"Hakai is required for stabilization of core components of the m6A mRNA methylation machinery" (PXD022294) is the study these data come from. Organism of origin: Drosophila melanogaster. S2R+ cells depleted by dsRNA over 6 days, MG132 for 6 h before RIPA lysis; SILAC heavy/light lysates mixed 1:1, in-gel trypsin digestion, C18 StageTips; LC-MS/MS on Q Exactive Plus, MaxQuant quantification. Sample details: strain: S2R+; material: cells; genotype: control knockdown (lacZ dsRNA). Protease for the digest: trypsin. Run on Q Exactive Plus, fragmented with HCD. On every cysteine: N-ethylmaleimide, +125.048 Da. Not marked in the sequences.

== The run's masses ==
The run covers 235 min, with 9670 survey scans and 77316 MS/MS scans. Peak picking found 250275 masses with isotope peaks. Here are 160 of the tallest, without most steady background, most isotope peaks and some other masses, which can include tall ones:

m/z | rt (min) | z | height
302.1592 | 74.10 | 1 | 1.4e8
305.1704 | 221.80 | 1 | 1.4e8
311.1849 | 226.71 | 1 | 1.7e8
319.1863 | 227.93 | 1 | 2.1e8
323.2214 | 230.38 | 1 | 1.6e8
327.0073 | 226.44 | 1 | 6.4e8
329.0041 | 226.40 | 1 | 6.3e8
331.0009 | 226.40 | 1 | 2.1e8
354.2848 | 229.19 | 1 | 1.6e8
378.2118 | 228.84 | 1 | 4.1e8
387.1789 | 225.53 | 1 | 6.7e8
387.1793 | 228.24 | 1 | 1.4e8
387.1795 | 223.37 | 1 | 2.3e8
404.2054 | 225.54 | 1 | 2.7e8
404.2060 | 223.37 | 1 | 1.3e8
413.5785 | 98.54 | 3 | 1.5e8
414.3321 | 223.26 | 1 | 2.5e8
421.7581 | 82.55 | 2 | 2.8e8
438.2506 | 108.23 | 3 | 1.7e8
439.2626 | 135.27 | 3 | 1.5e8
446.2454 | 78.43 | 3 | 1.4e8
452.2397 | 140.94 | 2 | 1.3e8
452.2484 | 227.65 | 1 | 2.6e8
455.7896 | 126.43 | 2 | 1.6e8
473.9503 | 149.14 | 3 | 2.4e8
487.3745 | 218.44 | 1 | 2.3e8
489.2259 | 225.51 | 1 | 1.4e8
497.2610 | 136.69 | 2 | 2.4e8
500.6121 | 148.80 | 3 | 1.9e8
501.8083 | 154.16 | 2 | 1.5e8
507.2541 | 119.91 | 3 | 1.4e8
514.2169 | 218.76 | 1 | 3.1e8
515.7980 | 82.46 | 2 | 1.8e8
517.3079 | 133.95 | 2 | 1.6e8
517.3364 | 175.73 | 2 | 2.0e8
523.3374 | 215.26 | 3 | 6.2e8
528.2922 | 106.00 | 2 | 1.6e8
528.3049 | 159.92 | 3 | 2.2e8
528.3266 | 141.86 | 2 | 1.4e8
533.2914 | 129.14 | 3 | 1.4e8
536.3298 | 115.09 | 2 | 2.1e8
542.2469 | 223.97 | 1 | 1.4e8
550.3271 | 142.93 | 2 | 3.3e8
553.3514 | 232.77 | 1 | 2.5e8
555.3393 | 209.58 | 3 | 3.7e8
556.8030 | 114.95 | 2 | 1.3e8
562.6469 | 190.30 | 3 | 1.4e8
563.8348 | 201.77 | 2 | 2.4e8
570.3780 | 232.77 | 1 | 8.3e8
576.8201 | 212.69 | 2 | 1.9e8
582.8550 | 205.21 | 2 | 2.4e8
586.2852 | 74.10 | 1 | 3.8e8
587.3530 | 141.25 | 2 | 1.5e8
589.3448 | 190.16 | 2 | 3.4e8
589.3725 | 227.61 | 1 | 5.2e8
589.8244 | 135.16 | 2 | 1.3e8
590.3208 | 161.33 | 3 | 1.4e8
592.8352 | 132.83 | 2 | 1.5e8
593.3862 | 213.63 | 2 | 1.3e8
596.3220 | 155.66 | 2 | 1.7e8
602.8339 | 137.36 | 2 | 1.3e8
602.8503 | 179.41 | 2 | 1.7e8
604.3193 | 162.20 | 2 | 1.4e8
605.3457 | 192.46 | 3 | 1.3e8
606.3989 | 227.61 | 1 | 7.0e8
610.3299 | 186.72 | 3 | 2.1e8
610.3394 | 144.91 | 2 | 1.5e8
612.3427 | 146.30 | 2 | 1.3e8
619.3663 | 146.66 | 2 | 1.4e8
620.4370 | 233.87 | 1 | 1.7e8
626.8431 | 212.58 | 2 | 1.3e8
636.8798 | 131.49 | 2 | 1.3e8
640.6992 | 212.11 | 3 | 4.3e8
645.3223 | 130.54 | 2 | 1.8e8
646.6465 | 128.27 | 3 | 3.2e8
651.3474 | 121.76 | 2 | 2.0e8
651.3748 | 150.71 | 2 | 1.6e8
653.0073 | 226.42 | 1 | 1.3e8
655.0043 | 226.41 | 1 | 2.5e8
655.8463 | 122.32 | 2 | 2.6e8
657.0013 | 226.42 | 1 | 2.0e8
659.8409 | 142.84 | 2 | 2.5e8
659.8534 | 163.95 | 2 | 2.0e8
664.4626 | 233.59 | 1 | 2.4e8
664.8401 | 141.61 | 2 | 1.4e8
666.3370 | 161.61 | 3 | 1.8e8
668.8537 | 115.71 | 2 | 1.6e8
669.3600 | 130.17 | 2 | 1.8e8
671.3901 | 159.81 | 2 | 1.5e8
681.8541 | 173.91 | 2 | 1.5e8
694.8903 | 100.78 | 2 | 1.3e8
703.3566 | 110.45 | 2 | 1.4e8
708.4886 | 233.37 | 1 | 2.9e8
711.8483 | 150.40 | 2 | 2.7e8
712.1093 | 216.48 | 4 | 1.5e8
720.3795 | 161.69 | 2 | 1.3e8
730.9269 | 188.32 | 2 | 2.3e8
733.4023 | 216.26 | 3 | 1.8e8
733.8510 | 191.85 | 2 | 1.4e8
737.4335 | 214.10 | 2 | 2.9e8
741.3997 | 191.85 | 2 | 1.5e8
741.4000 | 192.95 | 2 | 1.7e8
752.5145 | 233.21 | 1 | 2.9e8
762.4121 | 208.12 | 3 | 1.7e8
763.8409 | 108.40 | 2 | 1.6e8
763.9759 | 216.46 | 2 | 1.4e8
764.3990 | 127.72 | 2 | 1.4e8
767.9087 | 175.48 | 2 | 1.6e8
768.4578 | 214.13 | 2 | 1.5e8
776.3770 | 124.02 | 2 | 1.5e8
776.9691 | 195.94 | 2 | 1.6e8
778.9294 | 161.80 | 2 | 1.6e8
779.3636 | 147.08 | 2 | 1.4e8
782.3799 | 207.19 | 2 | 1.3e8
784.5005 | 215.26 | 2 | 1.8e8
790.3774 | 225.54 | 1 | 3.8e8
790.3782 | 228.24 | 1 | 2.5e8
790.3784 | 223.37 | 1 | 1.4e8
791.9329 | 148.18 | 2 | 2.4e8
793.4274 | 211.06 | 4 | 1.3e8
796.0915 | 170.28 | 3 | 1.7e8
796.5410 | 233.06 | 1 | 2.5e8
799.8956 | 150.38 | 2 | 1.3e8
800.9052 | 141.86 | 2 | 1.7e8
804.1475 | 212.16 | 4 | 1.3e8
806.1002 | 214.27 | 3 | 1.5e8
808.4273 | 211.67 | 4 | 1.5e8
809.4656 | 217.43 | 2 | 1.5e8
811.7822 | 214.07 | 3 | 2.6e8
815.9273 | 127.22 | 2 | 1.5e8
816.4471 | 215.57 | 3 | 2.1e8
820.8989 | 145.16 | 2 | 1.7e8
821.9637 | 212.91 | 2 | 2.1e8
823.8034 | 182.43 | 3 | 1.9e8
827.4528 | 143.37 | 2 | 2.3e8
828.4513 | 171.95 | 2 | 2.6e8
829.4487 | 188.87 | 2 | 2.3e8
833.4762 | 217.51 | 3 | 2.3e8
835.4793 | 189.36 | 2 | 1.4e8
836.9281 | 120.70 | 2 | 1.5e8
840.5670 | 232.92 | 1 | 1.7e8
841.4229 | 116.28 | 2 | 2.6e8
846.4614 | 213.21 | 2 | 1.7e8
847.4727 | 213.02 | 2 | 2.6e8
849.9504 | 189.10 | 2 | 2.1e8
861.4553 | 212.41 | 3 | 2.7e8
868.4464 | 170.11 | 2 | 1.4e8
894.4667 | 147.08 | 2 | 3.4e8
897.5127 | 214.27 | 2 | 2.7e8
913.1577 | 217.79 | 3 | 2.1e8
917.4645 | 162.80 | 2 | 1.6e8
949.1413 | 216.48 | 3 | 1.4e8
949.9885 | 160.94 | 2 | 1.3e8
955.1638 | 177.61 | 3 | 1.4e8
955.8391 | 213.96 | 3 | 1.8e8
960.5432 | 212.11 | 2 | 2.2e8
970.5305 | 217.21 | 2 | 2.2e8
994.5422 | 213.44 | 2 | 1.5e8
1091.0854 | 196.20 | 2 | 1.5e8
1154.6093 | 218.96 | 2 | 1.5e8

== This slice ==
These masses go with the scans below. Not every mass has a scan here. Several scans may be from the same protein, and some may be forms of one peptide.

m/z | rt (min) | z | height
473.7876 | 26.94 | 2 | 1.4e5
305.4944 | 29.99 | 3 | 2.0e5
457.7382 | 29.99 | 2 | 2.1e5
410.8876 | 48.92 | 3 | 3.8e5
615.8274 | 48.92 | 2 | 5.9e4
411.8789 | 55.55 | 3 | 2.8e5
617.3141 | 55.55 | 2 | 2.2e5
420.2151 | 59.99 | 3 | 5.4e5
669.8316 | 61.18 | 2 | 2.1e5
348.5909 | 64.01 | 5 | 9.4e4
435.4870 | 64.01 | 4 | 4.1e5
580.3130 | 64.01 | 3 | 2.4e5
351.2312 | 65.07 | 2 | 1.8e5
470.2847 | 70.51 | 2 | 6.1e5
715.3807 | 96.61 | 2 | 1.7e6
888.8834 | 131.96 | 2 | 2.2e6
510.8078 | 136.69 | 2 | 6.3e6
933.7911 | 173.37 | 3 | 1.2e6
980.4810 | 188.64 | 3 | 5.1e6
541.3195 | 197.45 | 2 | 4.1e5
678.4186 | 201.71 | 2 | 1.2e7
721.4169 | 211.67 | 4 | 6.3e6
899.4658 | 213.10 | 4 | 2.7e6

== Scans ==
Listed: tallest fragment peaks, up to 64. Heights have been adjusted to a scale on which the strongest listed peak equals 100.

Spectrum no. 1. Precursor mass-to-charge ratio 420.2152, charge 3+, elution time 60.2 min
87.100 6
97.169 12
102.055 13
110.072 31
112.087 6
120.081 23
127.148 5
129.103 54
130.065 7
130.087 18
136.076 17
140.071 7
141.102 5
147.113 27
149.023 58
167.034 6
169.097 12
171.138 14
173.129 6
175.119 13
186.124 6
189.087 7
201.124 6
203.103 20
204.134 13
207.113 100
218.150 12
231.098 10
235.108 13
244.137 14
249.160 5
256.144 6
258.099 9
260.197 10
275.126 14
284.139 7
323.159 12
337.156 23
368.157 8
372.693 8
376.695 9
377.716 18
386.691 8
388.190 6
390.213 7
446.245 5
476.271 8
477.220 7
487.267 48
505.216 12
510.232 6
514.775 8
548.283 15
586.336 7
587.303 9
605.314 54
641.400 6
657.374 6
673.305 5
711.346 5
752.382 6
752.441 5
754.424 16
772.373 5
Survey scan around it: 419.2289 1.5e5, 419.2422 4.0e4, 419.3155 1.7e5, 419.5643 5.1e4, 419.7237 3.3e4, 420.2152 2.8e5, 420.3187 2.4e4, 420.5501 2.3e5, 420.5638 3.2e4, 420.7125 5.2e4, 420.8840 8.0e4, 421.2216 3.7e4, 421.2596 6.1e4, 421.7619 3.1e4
Marked peaks:
147.113,y1
204.134,y2
390.213,y3
487.267,y4
244.137,y4++
586.336,y5
657.374,y6
754.424,y7
377.716,y7++
446.245,y8++
514.775,y9++
231.098,b2
368.157,b3
505.216,b4
673.305,b6
337.156,b6++
772.373,b7
386.691,b7++
129.103,y1-H2O
130.087,y1-NH3
186.124,y2-H2O
203.103,a2
477.220,a4
102.055,immonium E
110.072,immonium H
Ranked matches:
1) TEHHPAVPWGK: 0.99
From: Major facilitator superfamily transporter 3 (MFS3, Q9VPX2)

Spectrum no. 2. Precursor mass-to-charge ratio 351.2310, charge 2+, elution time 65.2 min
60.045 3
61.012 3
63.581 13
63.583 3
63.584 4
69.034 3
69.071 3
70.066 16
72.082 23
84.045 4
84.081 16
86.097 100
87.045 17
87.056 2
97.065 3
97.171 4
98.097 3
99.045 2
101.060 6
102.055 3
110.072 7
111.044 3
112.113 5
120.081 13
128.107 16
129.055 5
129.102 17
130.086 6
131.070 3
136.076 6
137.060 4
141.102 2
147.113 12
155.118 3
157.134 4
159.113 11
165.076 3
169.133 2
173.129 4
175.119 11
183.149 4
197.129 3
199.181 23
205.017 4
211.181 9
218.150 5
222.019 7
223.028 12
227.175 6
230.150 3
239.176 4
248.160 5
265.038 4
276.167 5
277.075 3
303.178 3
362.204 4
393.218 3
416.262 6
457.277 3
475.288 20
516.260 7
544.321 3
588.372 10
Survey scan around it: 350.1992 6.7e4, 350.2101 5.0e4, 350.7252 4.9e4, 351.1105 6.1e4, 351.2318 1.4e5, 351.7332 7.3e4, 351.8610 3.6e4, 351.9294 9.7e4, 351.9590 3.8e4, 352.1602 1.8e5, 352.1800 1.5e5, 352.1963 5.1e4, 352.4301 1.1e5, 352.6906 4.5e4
Marked peaks: -
Ranked matches: unassigned

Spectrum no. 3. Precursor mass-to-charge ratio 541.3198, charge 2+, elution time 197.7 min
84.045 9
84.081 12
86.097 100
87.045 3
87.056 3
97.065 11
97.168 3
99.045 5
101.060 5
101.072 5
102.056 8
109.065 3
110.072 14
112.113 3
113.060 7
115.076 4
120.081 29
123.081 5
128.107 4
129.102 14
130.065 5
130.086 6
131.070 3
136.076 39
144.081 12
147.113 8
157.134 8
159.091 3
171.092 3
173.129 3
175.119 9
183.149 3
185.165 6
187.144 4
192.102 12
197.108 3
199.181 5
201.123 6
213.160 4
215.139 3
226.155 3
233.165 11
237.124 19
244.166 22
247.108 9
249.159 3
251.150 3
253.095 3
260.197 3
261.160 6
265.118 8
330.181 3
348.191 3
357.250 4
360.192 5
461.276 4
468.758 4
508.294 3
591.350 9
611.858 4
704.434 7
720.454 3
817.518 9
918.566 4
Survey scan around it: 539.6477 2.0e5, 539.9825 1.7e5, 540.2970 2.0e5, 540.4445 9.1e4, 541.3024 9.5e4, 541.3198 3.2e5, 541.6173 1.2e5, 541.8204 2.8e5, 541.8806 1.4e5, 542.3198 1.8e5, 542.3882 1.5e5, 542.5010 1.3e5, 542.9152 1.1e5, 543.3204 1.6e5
Marked peaks:
147.113,y1
244.166,y2
357.250,y3
591.350,y5
704.434,y6
817.518,y7
918.566,y8
265.118,b2
129.102,y1-H2O
130.086,y1-NH3
226.155,y2-H2O
247.108,b2-H2O
360.192,b3-H2O
237.124,a2
173.129,int. LS-CO
187.144,int. TL-CO
201.123,int. LS
215.139,int. TL
233.165,int. FI-CO
261.160,int. FI
330.181,int. LSF-H2O
348.191,int. LSF
461.276,int. LLSF
84.081,immonium K-NH3
86.097,immonium L/I
120.081,immonium F
136.076,immonium Y
Ranked matches:
1) YTLLSFIPK: 0.99
From: Phospholipid-transporting ATPase (CG18419, Q7KTG6)

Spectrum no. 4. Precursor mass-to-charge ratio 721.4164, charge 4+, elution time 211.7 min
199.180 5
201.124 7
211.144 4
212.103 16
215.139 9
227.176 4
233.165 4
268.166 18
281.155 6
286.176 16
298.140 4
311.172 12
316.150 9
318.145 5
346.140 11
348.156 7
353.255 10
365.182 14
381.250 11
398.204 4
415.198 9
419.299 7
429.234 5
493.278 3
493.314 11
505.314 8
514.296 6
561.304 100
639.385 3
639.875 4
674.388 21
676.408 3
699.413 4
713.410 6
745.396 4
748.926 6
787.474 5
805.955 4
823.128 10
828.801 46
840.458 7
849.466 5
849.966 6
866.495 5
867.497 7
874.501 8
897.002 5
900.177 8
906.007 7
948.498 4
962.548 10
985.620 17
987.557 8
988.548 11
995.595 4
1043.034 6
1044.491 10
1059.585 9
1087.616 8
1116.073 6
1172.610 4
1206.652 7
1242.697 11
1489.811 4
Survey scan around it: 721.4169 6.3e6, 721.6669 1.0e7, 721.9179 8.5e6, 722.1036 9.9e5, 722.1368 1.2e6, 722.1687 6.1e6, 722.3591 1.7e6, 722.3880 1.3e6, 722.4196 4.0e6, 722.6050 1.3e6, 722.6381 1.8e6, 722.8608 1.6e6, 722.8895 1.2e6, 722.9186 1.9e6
Marked peaks: -
Ranked matches: no confident match

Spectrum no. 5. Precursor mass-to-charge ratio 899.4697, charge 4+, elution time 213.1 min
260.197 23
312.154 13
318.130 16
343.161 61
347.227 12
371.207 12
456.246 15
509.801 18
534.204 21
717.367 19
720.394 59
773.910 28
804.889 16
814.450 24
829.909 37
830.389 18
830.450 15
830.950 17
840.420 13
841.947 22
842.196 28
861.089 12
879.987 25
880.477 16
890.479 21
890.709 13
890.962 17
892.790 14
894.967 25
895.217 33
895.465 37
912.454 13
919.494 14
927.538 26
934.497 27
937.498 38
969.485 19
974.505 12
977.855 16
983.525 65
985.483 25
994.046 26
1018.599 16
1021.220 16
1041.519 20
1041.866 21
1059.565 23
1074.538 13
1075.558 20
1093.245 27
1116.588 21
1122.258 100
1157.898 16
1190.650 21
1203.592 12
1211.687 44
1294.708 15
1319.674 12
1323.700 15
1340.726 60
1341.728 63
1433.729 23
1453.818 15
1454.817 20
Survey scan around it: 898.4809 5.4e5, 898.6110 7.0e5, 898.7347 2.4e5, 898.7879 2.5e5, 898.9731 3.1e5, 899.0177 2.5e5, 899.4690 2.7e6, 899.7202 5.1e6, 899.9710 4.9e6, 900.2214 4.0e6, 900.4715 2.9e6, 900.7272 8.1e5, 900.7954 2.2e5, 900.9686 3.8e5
Marked peaks:
260.197,y2
347.227,y3
720.394,y6
1018.599,y9
509.801,y9++
1190.650,y11
1319.674,y12
1433.729,y13
717.367,y13++
773.910,y14++
830.450,y15++
879.987,y16++
937.498,y17++
994.046,y18++
934.497,y25+++
983.525,y26+++
1021.220,y27+++
1059.565,y28+++
1093.245,y29+++
1122.258,y30+++
841.947,y30++++
318.130,b3
534.204,b5
804.889,b14++
1116.588,y10-NH3
894.967,precursor-H2O++++
895.217,precursor-NH3++++
343.161,int. GDGL
830.950,y15++ iso1
842.196,y30++++ iso1
895.465,precursor-NH3++++ iso1
Ranked matches:
1) TESTDIFSNEKDKLLDVLLNEGDGLKPFESLK: 0.99
From: Zinc finger 30C (zf30C, O44122)

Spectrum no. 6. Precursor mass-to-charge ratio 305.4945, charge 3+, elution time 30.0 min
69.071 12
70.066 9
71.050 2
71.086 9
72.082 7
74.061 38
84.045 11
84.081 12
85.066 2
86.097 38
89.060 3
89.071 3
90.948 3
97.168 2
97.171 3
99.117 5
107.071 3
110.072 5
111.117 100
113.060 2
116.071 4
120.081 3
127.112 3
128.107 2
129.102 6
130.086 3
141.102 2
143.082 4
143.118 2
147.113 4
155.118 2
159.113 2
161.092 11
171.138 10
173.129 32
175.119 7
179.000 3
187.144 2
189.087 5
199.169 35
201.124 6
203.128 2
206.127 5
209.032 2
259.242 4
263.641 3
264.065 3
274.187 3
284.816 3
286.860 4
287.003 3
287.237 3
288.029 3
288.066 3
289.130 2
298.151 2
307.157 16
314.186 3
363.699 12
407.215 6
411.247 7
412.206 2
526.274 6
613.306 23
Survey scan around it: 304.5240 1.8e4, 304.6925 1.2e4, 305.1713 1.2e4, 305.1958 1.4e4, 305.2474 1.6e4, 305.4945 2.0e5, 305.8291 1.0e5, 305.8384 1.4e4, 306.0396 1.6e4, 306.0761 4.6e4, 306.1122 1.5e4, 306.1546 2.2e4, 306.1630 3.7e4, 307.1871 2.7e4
Marked peaks:
175.119,y1
274.187,y2
411.247,y3
206.127,y3++
526.274,y4
263.641,y4++
613.306,y5
307.157,y5++
363.699,y6++
407.215,y7++
189.087,b2
298.151,y5-H2O++
74.061,a1
161.092,a2
72.082,immonium V
86.097,immonium L/I
110.072,immonium H
Ranked matches:
1) TSLSDHVR: 0.99
From: Zinc finger 30C (zf30C, O44122)

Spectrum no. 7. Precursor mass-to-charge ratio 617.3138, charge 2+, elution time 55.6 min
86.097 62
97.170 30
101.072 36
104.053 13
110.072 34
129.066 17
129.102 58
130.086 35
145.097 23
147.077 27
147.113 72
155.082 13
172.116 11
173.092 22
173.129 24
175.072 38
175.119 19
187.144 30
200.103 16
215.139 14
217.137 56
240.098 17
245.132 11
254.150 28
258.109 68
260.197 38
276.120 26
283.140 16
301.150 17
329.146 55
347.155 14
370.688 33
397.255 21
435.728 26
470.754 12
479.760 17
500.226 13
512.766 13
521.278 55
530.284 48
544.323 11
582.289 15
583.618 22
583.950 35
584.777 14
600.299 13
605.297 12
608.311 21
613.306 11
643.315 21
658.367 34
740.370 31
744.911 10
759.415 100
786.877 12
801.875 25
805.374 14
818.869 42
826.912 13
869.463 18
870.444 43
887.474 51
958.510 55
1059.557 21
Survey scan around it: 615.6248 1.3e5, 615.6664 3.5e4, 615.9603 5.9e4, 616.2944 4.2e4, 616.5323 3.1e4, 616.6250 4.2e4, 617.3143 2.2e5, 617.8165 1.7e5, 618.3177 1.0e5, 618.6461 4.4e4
Marked peaks:
147.113,y1
260.197,y2
397.255,y3
544.323,y4
658.367,y5
759.415,y6
887.474,y7
958.510,y8
479.760,y8++
1059.557,y9
530.284,y9++
175.072,b2
276.120,b3
347.155,b4
129.102,y1-H2O
130.086,y1-NH3
869.463,y7-H2O
870.444,y7-NH3
435.728,y7-NH3++
470.754,y8-H2O++
521.278,y9-H2O++
258.109,b3-H2O
329.146,b4-H2O
147.077,a2
608.311,precursor-H2O++
145.097,int. TA-CO
155.082,int. TA-H2O
173.092,int. TA
200.103,int. AQ
283.140,int. TAQ-H2O
301.150,int. TAQ
500.226,int. TNFH
86.097,immonium L/I
101.072,immonium Q
110.072,immonium H
Ranked matches:
1) SSTAQTNFHIK: 0.99
From: Heterochromatin protein 5, isoform B (HP5, Q9VYY7)

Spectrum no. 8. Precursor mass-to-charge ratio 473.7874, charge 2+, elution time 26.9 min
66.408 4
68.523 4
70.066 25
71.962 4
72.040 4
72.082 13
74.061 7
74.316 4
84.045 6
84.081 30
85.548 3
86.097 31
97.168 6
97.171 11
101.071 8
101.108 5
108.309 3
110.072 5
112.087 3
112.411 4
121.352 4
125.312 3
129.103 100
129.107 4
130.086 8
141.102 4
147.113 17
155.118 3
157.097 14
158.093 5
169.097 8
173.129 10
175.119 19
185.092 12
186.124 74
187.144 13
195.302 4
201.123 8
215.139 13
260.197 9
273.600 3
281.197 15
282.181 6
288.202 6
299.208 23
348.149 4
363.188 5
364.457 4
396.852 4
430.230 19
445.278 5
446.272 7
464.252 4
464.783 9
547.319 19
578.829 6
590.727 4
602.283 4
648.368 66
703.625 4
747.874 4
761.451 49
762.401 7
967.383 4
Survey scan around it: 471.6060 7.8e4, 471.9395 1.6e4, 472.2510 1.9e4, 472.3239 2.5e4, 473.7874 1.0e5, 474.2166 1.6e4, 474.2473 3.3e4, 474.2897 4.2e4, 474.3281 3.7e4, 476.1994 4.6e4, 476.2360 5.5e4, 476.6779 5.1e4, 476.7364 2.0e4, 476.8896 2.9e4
Marked peaks:
175.119,y1
446.272,y4
547.319,y5
648.368,y6
761.451,y7
445.278,y8++
186.124,b2
299.208,b3
158.093,y1-NH3
169.097,b2-NH3
281.197,b3-H2O
282.181,b3-NH3
464.783,precursor-H2O++
173.129,int. TV-CO
187.144,int. IT-CO
201.123,int. TV
215.139,int. IT
72.082,immonium V
74.061,immonium T
84.081,immonium K-NH3
86.097,immonium L/I
101.108,immonium K
112.087,immonium R-NH3
Ranked matches:
1) GKITTTVAR: 0.98
From: Major facilitator superfamily transporter 3 (MFS3, Q9VPX2)

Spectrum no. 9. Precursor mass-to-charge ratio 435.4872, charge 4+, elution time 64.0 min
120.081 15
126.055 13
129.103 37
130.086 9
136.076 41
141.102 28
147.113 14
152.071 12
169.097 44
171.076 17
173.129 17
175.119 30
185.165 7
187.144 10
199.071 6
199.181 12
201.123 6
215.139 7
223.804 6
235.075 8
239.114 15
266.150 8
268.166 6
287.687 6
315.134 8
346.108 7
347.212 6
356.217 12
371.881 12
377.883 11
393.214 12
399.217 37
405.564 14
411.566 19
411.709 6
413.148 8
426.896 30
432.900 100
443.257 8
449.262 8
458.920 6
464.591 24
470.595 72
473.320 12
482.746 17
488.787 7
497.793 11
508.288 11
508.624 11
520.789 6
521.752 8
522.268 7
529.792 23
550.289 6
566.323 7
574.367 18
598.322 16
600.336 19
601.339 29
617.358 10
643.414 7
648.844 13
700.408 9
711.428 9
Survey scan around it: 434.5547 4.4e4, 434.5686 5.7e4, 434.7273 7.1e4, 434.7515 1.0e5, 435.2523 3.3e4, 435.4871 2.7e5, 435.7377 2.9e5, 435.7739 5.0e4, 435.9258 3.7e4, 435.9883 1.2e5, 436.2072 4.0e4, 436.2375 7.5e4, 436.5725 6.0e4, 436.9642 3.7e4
Marked peaks:
175.119,y1
473.320,y4
574.367,y5
287.687,y5++
711.428,y6
356.217,y6++
529.792,y9++
598.322,y10++
399.217,y10+++
648.844,y11++
432.900,y11+++
470.595,y12+++
508.288,y13+++
347.212,y6-H2O++
497.793,y9-CH4SO++
520.789,y9-H2O++
566.323,y10-CH4SO++
199.071,b2-H2O
508.624,y13+++ iso1
Ranked matches:
1) ESLLTHM[Oxidation]TVHTGIKR: 0.99
From: Zinc finger 30C (zf30C, O44122)

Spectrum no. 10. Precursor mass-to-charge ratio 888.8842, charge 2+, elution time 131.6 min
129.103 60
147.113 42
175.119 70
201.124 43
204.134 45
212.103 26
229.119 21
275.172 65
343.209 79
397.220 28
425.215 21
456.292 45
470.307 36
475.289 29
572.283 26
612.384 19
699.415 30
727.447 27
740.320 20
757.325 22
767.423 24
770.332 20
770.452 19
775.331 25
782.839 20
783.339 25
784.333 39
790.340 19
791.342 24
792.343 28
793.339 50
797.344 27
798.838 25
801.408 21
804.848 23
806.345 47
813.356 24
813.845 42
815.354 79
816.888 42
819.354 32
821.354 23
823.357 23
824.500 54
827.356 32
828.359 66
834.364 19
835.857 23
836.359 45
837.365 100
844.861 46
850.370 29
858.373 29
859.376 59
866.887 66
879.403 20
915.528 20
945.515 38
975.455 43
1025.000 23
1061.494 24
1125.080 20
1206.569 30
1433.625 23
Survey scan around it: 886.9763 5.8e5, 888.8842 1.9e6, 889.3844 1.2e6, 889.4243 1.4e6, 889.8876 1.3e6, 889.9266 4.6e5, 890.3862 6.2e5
Marked peaks: -
Ranked matches: unidentified

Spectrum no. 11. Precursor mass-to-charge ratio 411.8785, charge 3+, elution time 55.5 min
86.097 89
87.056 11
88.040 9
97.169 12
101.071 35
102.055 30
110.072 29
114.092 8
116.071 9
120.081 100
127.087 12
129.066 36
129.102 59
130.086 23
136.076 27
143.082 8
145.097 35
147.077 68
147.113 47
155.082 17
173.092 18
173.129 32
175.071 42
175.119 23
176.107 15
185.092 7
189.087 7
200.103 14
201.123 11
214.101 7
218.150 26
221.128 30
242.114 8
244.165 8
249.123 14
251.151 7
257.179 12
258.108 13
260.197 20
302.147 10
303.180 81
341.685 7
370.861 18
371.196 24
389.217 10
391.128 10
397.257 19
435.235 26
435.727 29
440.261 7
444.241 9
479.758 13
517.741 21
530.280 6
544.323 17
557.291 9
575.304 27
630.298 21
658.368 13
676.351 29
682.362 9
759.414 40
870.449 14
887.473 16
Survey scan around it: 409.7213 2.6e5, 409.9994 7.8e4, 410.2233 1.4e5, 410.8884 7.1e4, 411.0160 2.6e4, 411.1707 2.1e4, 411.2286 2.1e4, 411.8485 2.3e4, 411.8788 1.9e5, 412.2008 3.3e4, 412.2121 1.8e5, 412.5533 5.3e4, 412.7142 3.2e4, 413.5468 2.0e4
Same neutral mass as scan 7, in a different charge state and at about the same time. Shared peaks include that scan's y2, y3, y4, y5, y6, y7, y8++ and y9++.
Marked peaks:
147.113,y1
260.197,y2
397.257,y3
544.323,y4
658.368,y5
759.414,y6
887.473,y7
444.241,y7++
479.758,y8++
530.280,y9++
175.071,b2
129.102,y1-H2O
130.086,y1-NH3
870.449,y7-NH3
435.235,y7-H2O++
435.727,y7-NH3++
258.108,b3-H2O
147.077,a2
145.097,int. TA-CO
155.082,int. TA-H2O
173.092,int. TA
189.087,int. ST
200.103,int. AQ
251.151,int. HI
86.097,immonium L/I
87.056,immonium N
101.071,immonium Q
110.072,immonium H
120.081,immonium F
Ranked matches:
1) SSTAQTNFHIK: 0.99
From: Heterochromatin protein 5, isoform B (HP5, Q9VYY7)

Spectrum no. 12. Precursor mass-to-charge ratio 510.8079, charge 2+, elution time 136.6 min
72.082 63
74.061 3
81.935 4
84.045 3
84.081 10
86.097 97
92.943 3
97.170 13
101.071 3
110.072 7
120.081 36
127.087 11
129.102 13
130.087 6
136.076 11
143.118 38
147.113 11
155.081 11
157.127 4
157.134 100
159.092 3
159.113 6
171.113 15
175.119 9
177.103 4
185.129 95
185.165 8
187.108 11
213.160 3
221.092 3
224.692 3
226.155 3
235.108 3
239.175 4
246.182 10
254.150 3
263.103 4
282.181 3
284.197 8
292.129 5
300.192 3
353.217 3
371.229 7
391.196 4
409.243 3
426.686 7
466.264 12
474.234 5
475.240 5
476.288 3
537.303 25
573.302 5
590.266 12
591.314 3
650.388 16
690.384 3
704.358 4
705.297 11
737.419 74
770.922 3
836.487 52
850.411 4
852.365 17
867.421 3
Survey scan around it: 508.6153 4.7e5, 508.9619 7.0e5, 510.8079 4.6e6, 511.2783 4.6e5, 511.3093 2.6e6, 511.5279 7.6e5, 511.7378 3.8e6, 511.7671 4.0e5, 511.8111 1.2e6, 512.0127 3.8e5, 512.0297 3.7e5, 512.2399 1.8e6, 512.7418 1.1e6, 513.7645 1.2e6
Marked peaks:
147.113,y1
246.182,y2
409.243,y3
466.264,y4
537.303,y5
650.388,y6
737.419,y7
836.487,y8
185.129,b2
284.197,b3
371.229,b4
129.102,y1-H2O
130.087,y1-NH3
353.217,b4-H2O
157.134,a2
159.113,int. VS-CO
185.165,int. LV-CO
187.108,int. VS
213.160,int. LV
221.092,int. GY
282.181,int. LVS-H2O
292.129,int. AGY
300.192,int. LVS
391.196,int. AGYV
72.082,immonium V
84.081,immonium K-NH3
86.097,immonium L/I
136.076,immonium Y
Ranked matches:
1) ALVSLAGYVK: 0.99
From: Zinc finger 30C (zf30C, O44122)
Looks chimeric with: GLFDDNWR/2 at m/z 511.74, with b2 171.113, y1 175.119, y3 475.240, y4 590.266, y5 705.297, y6 852.365

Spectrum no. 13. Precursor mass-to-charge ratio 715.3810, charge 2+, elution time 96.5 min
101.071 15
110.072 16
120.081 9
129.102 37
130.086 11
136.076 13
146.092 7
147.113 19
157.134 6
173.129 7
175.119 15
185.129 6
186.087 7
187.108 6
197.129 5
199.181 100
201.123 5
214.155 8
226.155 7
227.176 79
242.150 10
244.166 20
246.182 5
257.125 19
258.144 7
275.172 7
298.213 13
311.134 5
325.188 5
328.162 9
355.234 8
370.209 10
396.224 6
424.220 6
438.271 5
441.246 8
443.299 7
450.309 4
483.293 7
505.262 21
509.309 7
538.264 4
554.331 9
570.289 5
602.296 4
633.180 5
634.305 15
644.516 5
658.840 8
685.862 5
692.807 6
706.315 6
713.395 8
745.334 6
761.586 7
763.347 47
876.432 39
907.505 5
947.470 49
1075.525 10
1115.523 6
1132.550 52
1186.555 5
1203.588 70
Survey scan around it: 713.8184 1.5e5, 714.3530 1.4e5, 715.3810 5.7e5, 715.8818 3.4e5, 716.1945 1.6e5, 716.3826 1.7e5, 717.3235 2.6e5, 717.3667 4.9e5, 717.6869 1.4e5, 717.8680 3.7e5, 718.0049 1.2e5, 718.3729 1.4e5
Marked peaks:
147.113,y1
275.172,y2
505.262,y4
634.305,y5
763.347,y6
876.432,y7
947.470,y8
1075.525,y9
538.264,y9++
1132.550,y10
1203.588,y11
602.296,y11++
658.840,y12++
227.176,b2
298.213,b3
355.234,b4
483.293,b5
554.331,b6
129.102,y1-H2O
130.086,y1-NH3
258.144,y2-NH3
745.334,y6-H2O
1115.523,y10-NH3
1186.555,y11-NH3
199.181,a2
157.134,int. LA-CO
185.129,int. LA
186.087,int. GQ
242.150,int. LAG
257.125,int. AGQ
328.162,int. AGQA
370.209,int. LAGQ
101.071,immonium Q
Ranked matches:
1) LLAGQAIEETEQK: 0.99
From: Heterochromatin protein 5, isoform B (HP5, Q9VYY7)

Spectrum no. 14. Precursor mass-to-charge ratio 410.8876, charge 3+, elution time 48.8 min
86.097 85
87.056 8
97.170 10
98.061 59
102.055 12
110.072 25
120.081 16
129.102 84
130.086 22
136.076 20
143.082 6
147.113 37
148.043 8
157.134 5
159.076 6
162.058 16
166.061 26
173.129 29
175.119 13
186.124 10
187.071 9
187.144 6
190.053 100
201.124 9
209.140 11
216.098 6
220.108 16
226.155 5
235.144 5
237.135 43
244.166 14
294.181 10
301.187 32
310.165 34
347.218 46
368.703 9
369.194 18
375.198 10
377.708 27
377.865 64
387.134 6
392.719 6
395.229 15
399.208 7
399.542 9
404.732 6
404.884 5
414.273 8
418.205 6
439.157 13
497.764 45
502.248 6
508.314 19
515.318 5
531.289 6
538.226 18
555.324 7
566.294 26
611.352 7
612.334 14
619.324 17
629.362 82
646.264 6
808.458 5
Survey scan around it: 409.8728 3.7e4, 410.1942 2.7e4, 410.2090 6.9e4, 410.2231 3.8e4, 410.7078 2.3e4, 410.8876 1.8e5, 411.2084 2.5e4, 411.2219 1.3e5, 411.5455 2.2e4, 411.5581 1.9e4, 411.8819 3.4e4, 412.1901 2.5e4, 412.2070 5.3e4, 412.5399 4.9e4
Marked peaks:
147.113,y1
294.181,y2
395.229,y3
508.314,y4
347.218,y6++
808.458,y7
404.732,y7++
497.764,y9++
566.294,y10++
377.865,y10+++
237.135,b2
538.226,b5
129.102,y1-H2O
130.086,y1-NH3
209.140,a2
404.884,precursor-H2O+++
439.157,int. HGED
86.097,immonium L/I
102.055,immonium E
110.072,immonium H
120.081,immonium F
Ranked matches:
1) VHGEDGKLTFK: 0.99
From: Zinc finger 30C (zf30C, O44122)

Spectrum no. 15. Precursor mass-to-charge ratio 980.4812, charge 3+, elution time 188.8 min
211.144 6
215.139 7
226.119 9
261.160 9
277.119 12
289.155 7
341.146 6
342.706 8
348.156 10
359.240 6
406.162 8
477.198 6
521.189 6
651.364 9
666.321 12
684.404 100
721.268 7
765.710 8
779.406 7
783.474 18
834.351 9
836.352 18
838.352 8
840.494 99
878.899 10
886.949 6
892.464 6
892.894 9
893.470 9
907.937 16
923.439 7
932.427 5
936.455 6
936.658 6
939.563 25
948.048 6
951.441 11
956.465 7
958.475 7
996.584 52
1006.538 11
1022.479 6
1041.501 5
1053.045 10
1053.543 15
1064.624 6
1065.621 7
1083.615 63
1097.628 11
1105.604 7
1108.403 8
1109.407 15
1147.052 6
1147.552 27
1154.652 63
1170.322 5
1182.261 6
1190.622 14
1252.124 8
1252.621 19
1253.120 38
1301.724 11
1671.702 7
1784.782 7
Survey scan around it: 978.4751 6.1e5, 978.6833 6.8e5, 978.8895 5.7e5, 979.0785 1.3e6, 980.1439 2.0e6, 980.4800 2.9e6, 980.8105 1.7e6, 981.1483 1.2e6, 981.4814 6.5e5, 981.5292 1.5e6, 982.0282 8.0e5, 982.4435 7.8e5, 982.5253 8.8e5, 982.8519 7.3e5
Marked peaks: -
Ranked matches: none found
Seems to contain ions of: AEFEEDLPHNGLM[Oxidation]DGIASGVGVPVEALR/3 at m/z 980.15, with b3 348.156, y3 359.240, b4 477.198, y6 684.404, b6 721.268, y7 783.474, b7 834.351, y8 840.494, y9 939.563, y10 996.584, y11 1083.615, y12 1154.652, b15 1671.702, b16 1784.782

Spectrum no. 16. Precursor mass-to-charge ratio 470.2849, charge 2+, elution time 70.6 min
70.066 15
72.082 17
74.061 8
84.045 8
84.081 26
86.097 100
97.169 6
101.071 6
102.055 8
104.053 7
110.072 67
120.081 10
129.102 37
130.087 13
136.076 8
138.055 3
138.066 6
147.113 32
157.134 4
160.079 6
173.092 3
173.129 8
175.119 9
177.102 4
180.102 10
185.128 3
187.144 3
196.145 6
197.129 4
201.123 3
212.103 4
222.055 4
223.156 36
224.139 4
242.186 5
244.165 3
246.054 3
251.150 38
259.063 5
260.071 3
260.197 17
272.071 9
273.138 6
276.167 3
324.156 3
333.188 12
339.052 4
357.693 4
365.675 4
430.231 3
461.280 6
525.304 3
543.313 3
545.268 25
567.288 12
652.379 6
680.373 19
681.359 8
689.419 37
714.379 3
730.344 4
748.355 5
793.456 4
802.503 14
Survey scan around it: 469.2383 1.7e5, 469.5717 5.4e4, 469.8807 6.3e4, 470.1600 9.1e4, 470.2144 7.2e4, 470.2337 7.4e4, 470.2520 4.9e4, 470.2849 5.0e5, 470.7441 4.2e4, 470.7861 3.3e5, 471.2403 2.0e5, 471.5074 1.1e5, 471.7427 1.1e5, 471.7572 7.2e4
Marked peaks:
147.113,y1
260.197,y2
689.419,y7
802.503,y8
251.150,b2
567.288,b6
680.373,b7
793.456,b8
129.102,y1-H2O
130.087,y1-NH3
242.186,y2-H2O
223.156,a2
652.379,a7
461.280,precursor-H2O++
173.092,int. TA
173.129,int. LS-CO
201.123,int. LS
74.061,immonium T
84.081,immonium K-NH3
86.097,immonium L/I
110.072,immonium H
Ranked matches:
1) HLSTAGILK: 0.99
From: Zinc finger 30C (zf30C, O44122)

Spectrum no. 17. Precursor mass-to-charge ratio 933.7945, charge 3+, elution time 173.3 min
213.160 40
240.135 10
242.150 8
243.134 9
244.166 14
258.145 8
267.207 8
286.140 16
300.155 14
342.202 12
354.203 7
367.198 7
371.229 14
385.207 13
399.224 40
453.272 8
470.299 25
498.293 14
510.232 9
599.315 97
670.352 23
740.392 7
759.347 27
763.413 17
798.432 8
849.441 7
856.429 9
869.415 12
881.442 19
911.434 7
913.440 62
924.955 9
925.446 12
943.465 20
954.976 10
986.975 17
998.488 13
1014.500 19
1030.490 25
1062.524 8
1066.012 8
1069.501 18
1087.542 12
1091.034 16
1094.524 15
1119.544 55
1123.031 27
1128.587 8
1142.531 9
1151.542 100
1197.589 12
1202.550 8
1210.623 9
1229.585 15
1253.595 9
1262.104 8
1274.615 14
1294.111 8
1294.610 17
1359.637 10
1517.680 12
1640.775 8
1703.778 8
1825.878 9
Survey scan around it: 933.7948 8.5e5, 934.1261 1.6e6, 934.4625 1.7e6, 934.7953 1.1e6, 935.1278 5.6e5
Marked peaks:
599.315,y5
670.352,y6
856.429,y7
943.465,y8
1014.500,y9
1274.615,y11
1825.878,y16
913.440,y16++
986.975,y17++
1030.490,y18++
1066.012,y19++
1094.524,y20++
1123.031,y21++
1151.542,y22++
1229.585,y24++
1294.111,y25++
213.160,b2
342.202,b3
399.224,b4
498.293,b5
740.392,b9
925.446,y8-H2O
1210.623,y11-CH4SO
881.442,y16-CH4SO++
954.976,y17-CH4SO++
998.488,y18-CH4SO++
1062.524,y20-CH4SO++
1091.034,y21-CH4SO++
1119.544,y22-CH4SO++
1142.531,y22-H2O++
1197.589,y24-CH4SO++
1262.104,y25-CH4SO++
371.229,a4
470.299,a5
243.134,int. LE
286.140,int. EGV
300.155,int. LEG
367.198,int. APPT
1294.610,y25++ iso1
Ranked matches:
1) VLEGVGGGASFPAM[Oxidation]HVM[Oxidation]IASWAPPTER: 0.99
From: Major facilitator superfamily transporter 3 (MFS3, Q9VPX2)

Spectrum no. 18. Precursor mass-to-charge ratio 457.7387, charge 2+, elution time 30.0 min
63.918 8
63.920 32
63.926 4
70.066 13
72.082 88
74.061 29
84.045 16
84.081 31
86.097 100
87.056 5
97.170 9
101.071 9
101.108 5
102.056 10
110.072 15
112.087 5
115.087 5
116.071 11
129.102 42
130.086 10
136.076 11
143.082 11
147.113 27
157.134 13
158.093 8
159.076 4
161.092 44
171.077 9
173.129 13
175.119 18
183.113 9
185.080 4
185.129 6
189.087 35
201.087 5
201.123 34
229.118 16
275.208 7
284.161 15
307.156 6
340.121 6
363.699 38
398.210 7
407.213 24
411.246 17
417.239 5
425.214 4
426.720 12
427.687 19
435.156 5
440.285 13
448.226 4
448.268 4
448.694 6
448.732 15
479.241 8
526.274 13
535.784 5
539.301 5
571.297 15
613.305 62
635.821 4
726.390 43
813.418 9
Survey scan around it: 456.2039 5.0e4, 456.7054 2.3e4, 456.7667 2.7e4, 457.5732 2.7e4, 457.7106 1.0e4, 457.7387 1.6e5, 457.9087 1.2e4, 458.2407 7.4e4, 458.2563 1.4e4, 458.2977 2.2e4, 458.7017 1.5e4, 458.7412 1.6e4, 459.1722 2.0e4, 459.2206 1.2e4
Same neutral mass as scan 6, at another charge and at about the same time. Recurring here: scan 6's b2, y1, y3, y4, y5, y5++, y6++ and y7++.
Marked peaks:
175.119,y1
411.246,y3
526.274,y4
613.305,y5
307.156,y5++
726.390,y6
363.699,y6++
813.418,y7
407.213,y7++
189.087,b2
158.093,y1-NH3
398.210,y7-H2O++
171.077,b2-H2O
284.161,b3-H2O
74.061,a1
161.092,a2
448.732,precursor-H2O++
173.129,int. SL-CO
183.113,int. SL-H2O
201.123,int. SL
72.082,immonium V
86.097,immonium L/I
110.072,immonium H
112.087,immonium R-NH3
Ranked matches:
1) TSLSDHVR: 0.99
From: Zinc finger 30C (zf30C, O44122)

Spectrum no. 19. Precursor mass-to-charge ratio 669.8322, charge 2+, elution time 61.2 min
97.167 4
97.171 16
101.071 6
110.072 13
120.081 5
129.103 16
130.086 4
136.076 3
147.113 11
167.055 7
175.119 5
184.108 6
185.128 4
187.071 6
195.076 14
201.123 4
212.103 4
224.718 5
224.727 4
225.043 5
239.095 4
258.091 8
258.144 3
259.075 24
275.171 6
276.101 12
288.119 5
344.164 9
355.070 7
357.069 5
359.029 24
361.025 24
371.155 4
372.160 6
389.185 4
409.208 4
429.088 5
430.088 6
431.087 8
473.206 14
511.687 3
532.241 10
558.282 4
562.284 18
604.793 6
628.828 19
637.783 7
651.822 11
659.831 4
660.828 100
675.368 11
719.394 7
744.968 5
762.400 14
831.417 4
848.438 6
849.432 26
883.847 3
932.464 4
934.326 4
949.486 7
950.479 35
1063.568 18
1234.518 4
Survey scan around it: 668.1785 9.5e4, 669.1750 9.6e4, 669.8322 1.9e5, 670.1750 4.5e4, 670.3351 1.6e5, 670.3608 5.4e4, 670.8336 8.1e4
Marked peaks:
147.113,y1
275.171,y2
562.284,y5
675.368,y6
762.400,y7
849.432,y8
950.479,y9
1063.568,y10
276.101,b2
389.185,b3
129.103,y1-H2O
130.086,y1-NH3
258.144,y2-NH3
831.417,y8-H2O
932.464,y9-H2O
212.103,b2-CH4SO
258.091,b2-H2O
259.075,b2-NH3
372.160,b3-NH3
473.206,b4-NH3
101.071,a1
660.828,precursor-H2O++
201.123,int. SL
288.119,int. GTE
Ranked matches:
1) QM[Oxidation]ITSSLGTEQK: 0.99
From: Major facilitator superfamily transporter 3 (MFS3, Q9VPX2)

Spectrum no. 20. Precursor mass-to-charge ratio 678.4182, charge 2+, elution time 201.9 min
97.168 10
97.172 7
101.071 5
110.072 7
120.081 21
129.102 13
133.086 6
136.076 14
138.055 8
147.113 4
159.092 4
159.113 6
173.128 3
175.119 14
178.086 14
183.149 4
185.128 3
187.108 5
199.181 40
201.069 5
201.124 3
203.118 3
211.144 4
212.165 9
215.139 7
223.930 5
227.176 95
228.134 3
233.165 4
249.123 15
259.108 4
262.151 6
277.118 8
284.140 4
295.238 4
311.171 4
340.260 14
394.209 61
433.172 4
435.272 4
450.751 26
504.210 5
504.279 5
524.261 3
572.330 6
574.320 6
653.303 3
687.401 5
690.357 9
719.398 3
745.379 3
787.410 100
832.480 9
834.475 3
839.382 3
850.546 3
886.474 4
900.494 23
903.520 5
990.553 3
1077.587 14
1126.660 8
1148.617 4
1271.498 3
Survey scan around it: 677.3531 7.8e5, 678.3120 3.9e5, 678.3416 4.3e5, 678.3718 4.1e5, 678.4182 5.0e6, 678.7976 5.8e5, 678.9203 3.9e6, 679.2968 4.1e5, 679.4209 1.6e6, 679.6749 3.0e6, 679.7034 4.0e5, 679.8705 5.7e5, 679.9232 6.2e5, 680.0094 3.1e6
Marked peaks: -
Ranked matches: no confident match

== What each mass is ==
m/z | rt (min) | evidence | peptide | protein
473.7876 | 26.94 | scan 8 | GKITTTVAR | MFS3
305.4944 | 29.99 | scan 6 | TSLSDHVR | zf30C
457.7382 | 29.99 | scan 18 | TSLSDHVR | zf30C
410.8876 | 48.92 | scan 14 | VHGEDGKLTFK | zf30C
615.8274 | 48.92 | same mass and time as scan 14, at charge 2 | VHGEDGKLTFK | zf30C
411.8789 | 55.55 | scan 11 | SSTAQTNFHIK | HP5
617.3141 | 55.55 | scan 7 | SSTAQTNFHIK | HP5
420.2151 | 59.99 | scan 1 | TEHHPAVPWGK | MFS3
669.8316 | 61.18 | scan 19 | QM[Oxidation]ITSSLGTEQK | MFS3
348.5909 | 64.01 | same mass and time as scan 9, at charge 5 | ESLLTHM[Oxidation]TVHTGIKR | zf30C
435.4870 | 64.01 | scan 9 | ESLLTHM[Oxidation]TVHTGIKR | zf30C
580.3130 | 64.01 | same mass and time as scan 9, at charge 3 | ESLLTHM[Oxidation]TVHTGIKR | zf30C
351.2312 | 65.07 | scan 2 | unknown | -
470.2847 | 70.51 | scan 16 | HLSTAGILK | zf30C
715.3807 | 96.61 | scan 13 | LLAGQAIEETEQK | HP5
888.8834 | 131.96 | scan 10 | unknown | -
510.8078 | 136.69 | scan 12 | ALVSLAGYVK | zf30C
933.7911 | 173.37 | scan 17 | VLEGVGGGASFPAM[Oxidation]HVM[Oxidation]IASWAPPTER | MFS3
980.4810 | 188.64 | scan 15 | unknown | -
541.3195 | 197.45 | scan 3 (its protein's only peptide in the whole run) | YTLLSFIPK | Phospholipid-transporting ATPase (Q7KTG6) (rests on one peptide)
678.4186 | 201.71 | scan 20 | unknown | -
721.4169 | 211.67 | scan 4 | unknown | -
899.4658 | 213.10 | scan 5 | TESTDIFSNEKDKLLDVLLNEGDGLKPFESLK | zf30C

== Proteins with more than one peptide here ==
- Scans 1, 8, 17 and 19: 4 peptides of Major facilitator superfamily transporter 3 (MFS3, Q9VPX2). These scans cover residues 168-194, 263-285 and 357-365 of its 512 residues.
- Scans 5, 6, 9, 12, 14, 16 and 18: 6 peptides of Zinc finger 30C (zf30C, O44122). These scans cover residues 39-48, 273-304, 472-482, 557-564, 581-589 and 643-657 of its 777 residues.
- Scans 7, 11 and 13: 2 peptides of Heterochromatin protein 5, isoform B (HP5, Q9VYY7). These scans cover residues 211-221 and 722-734 of its 837 residues.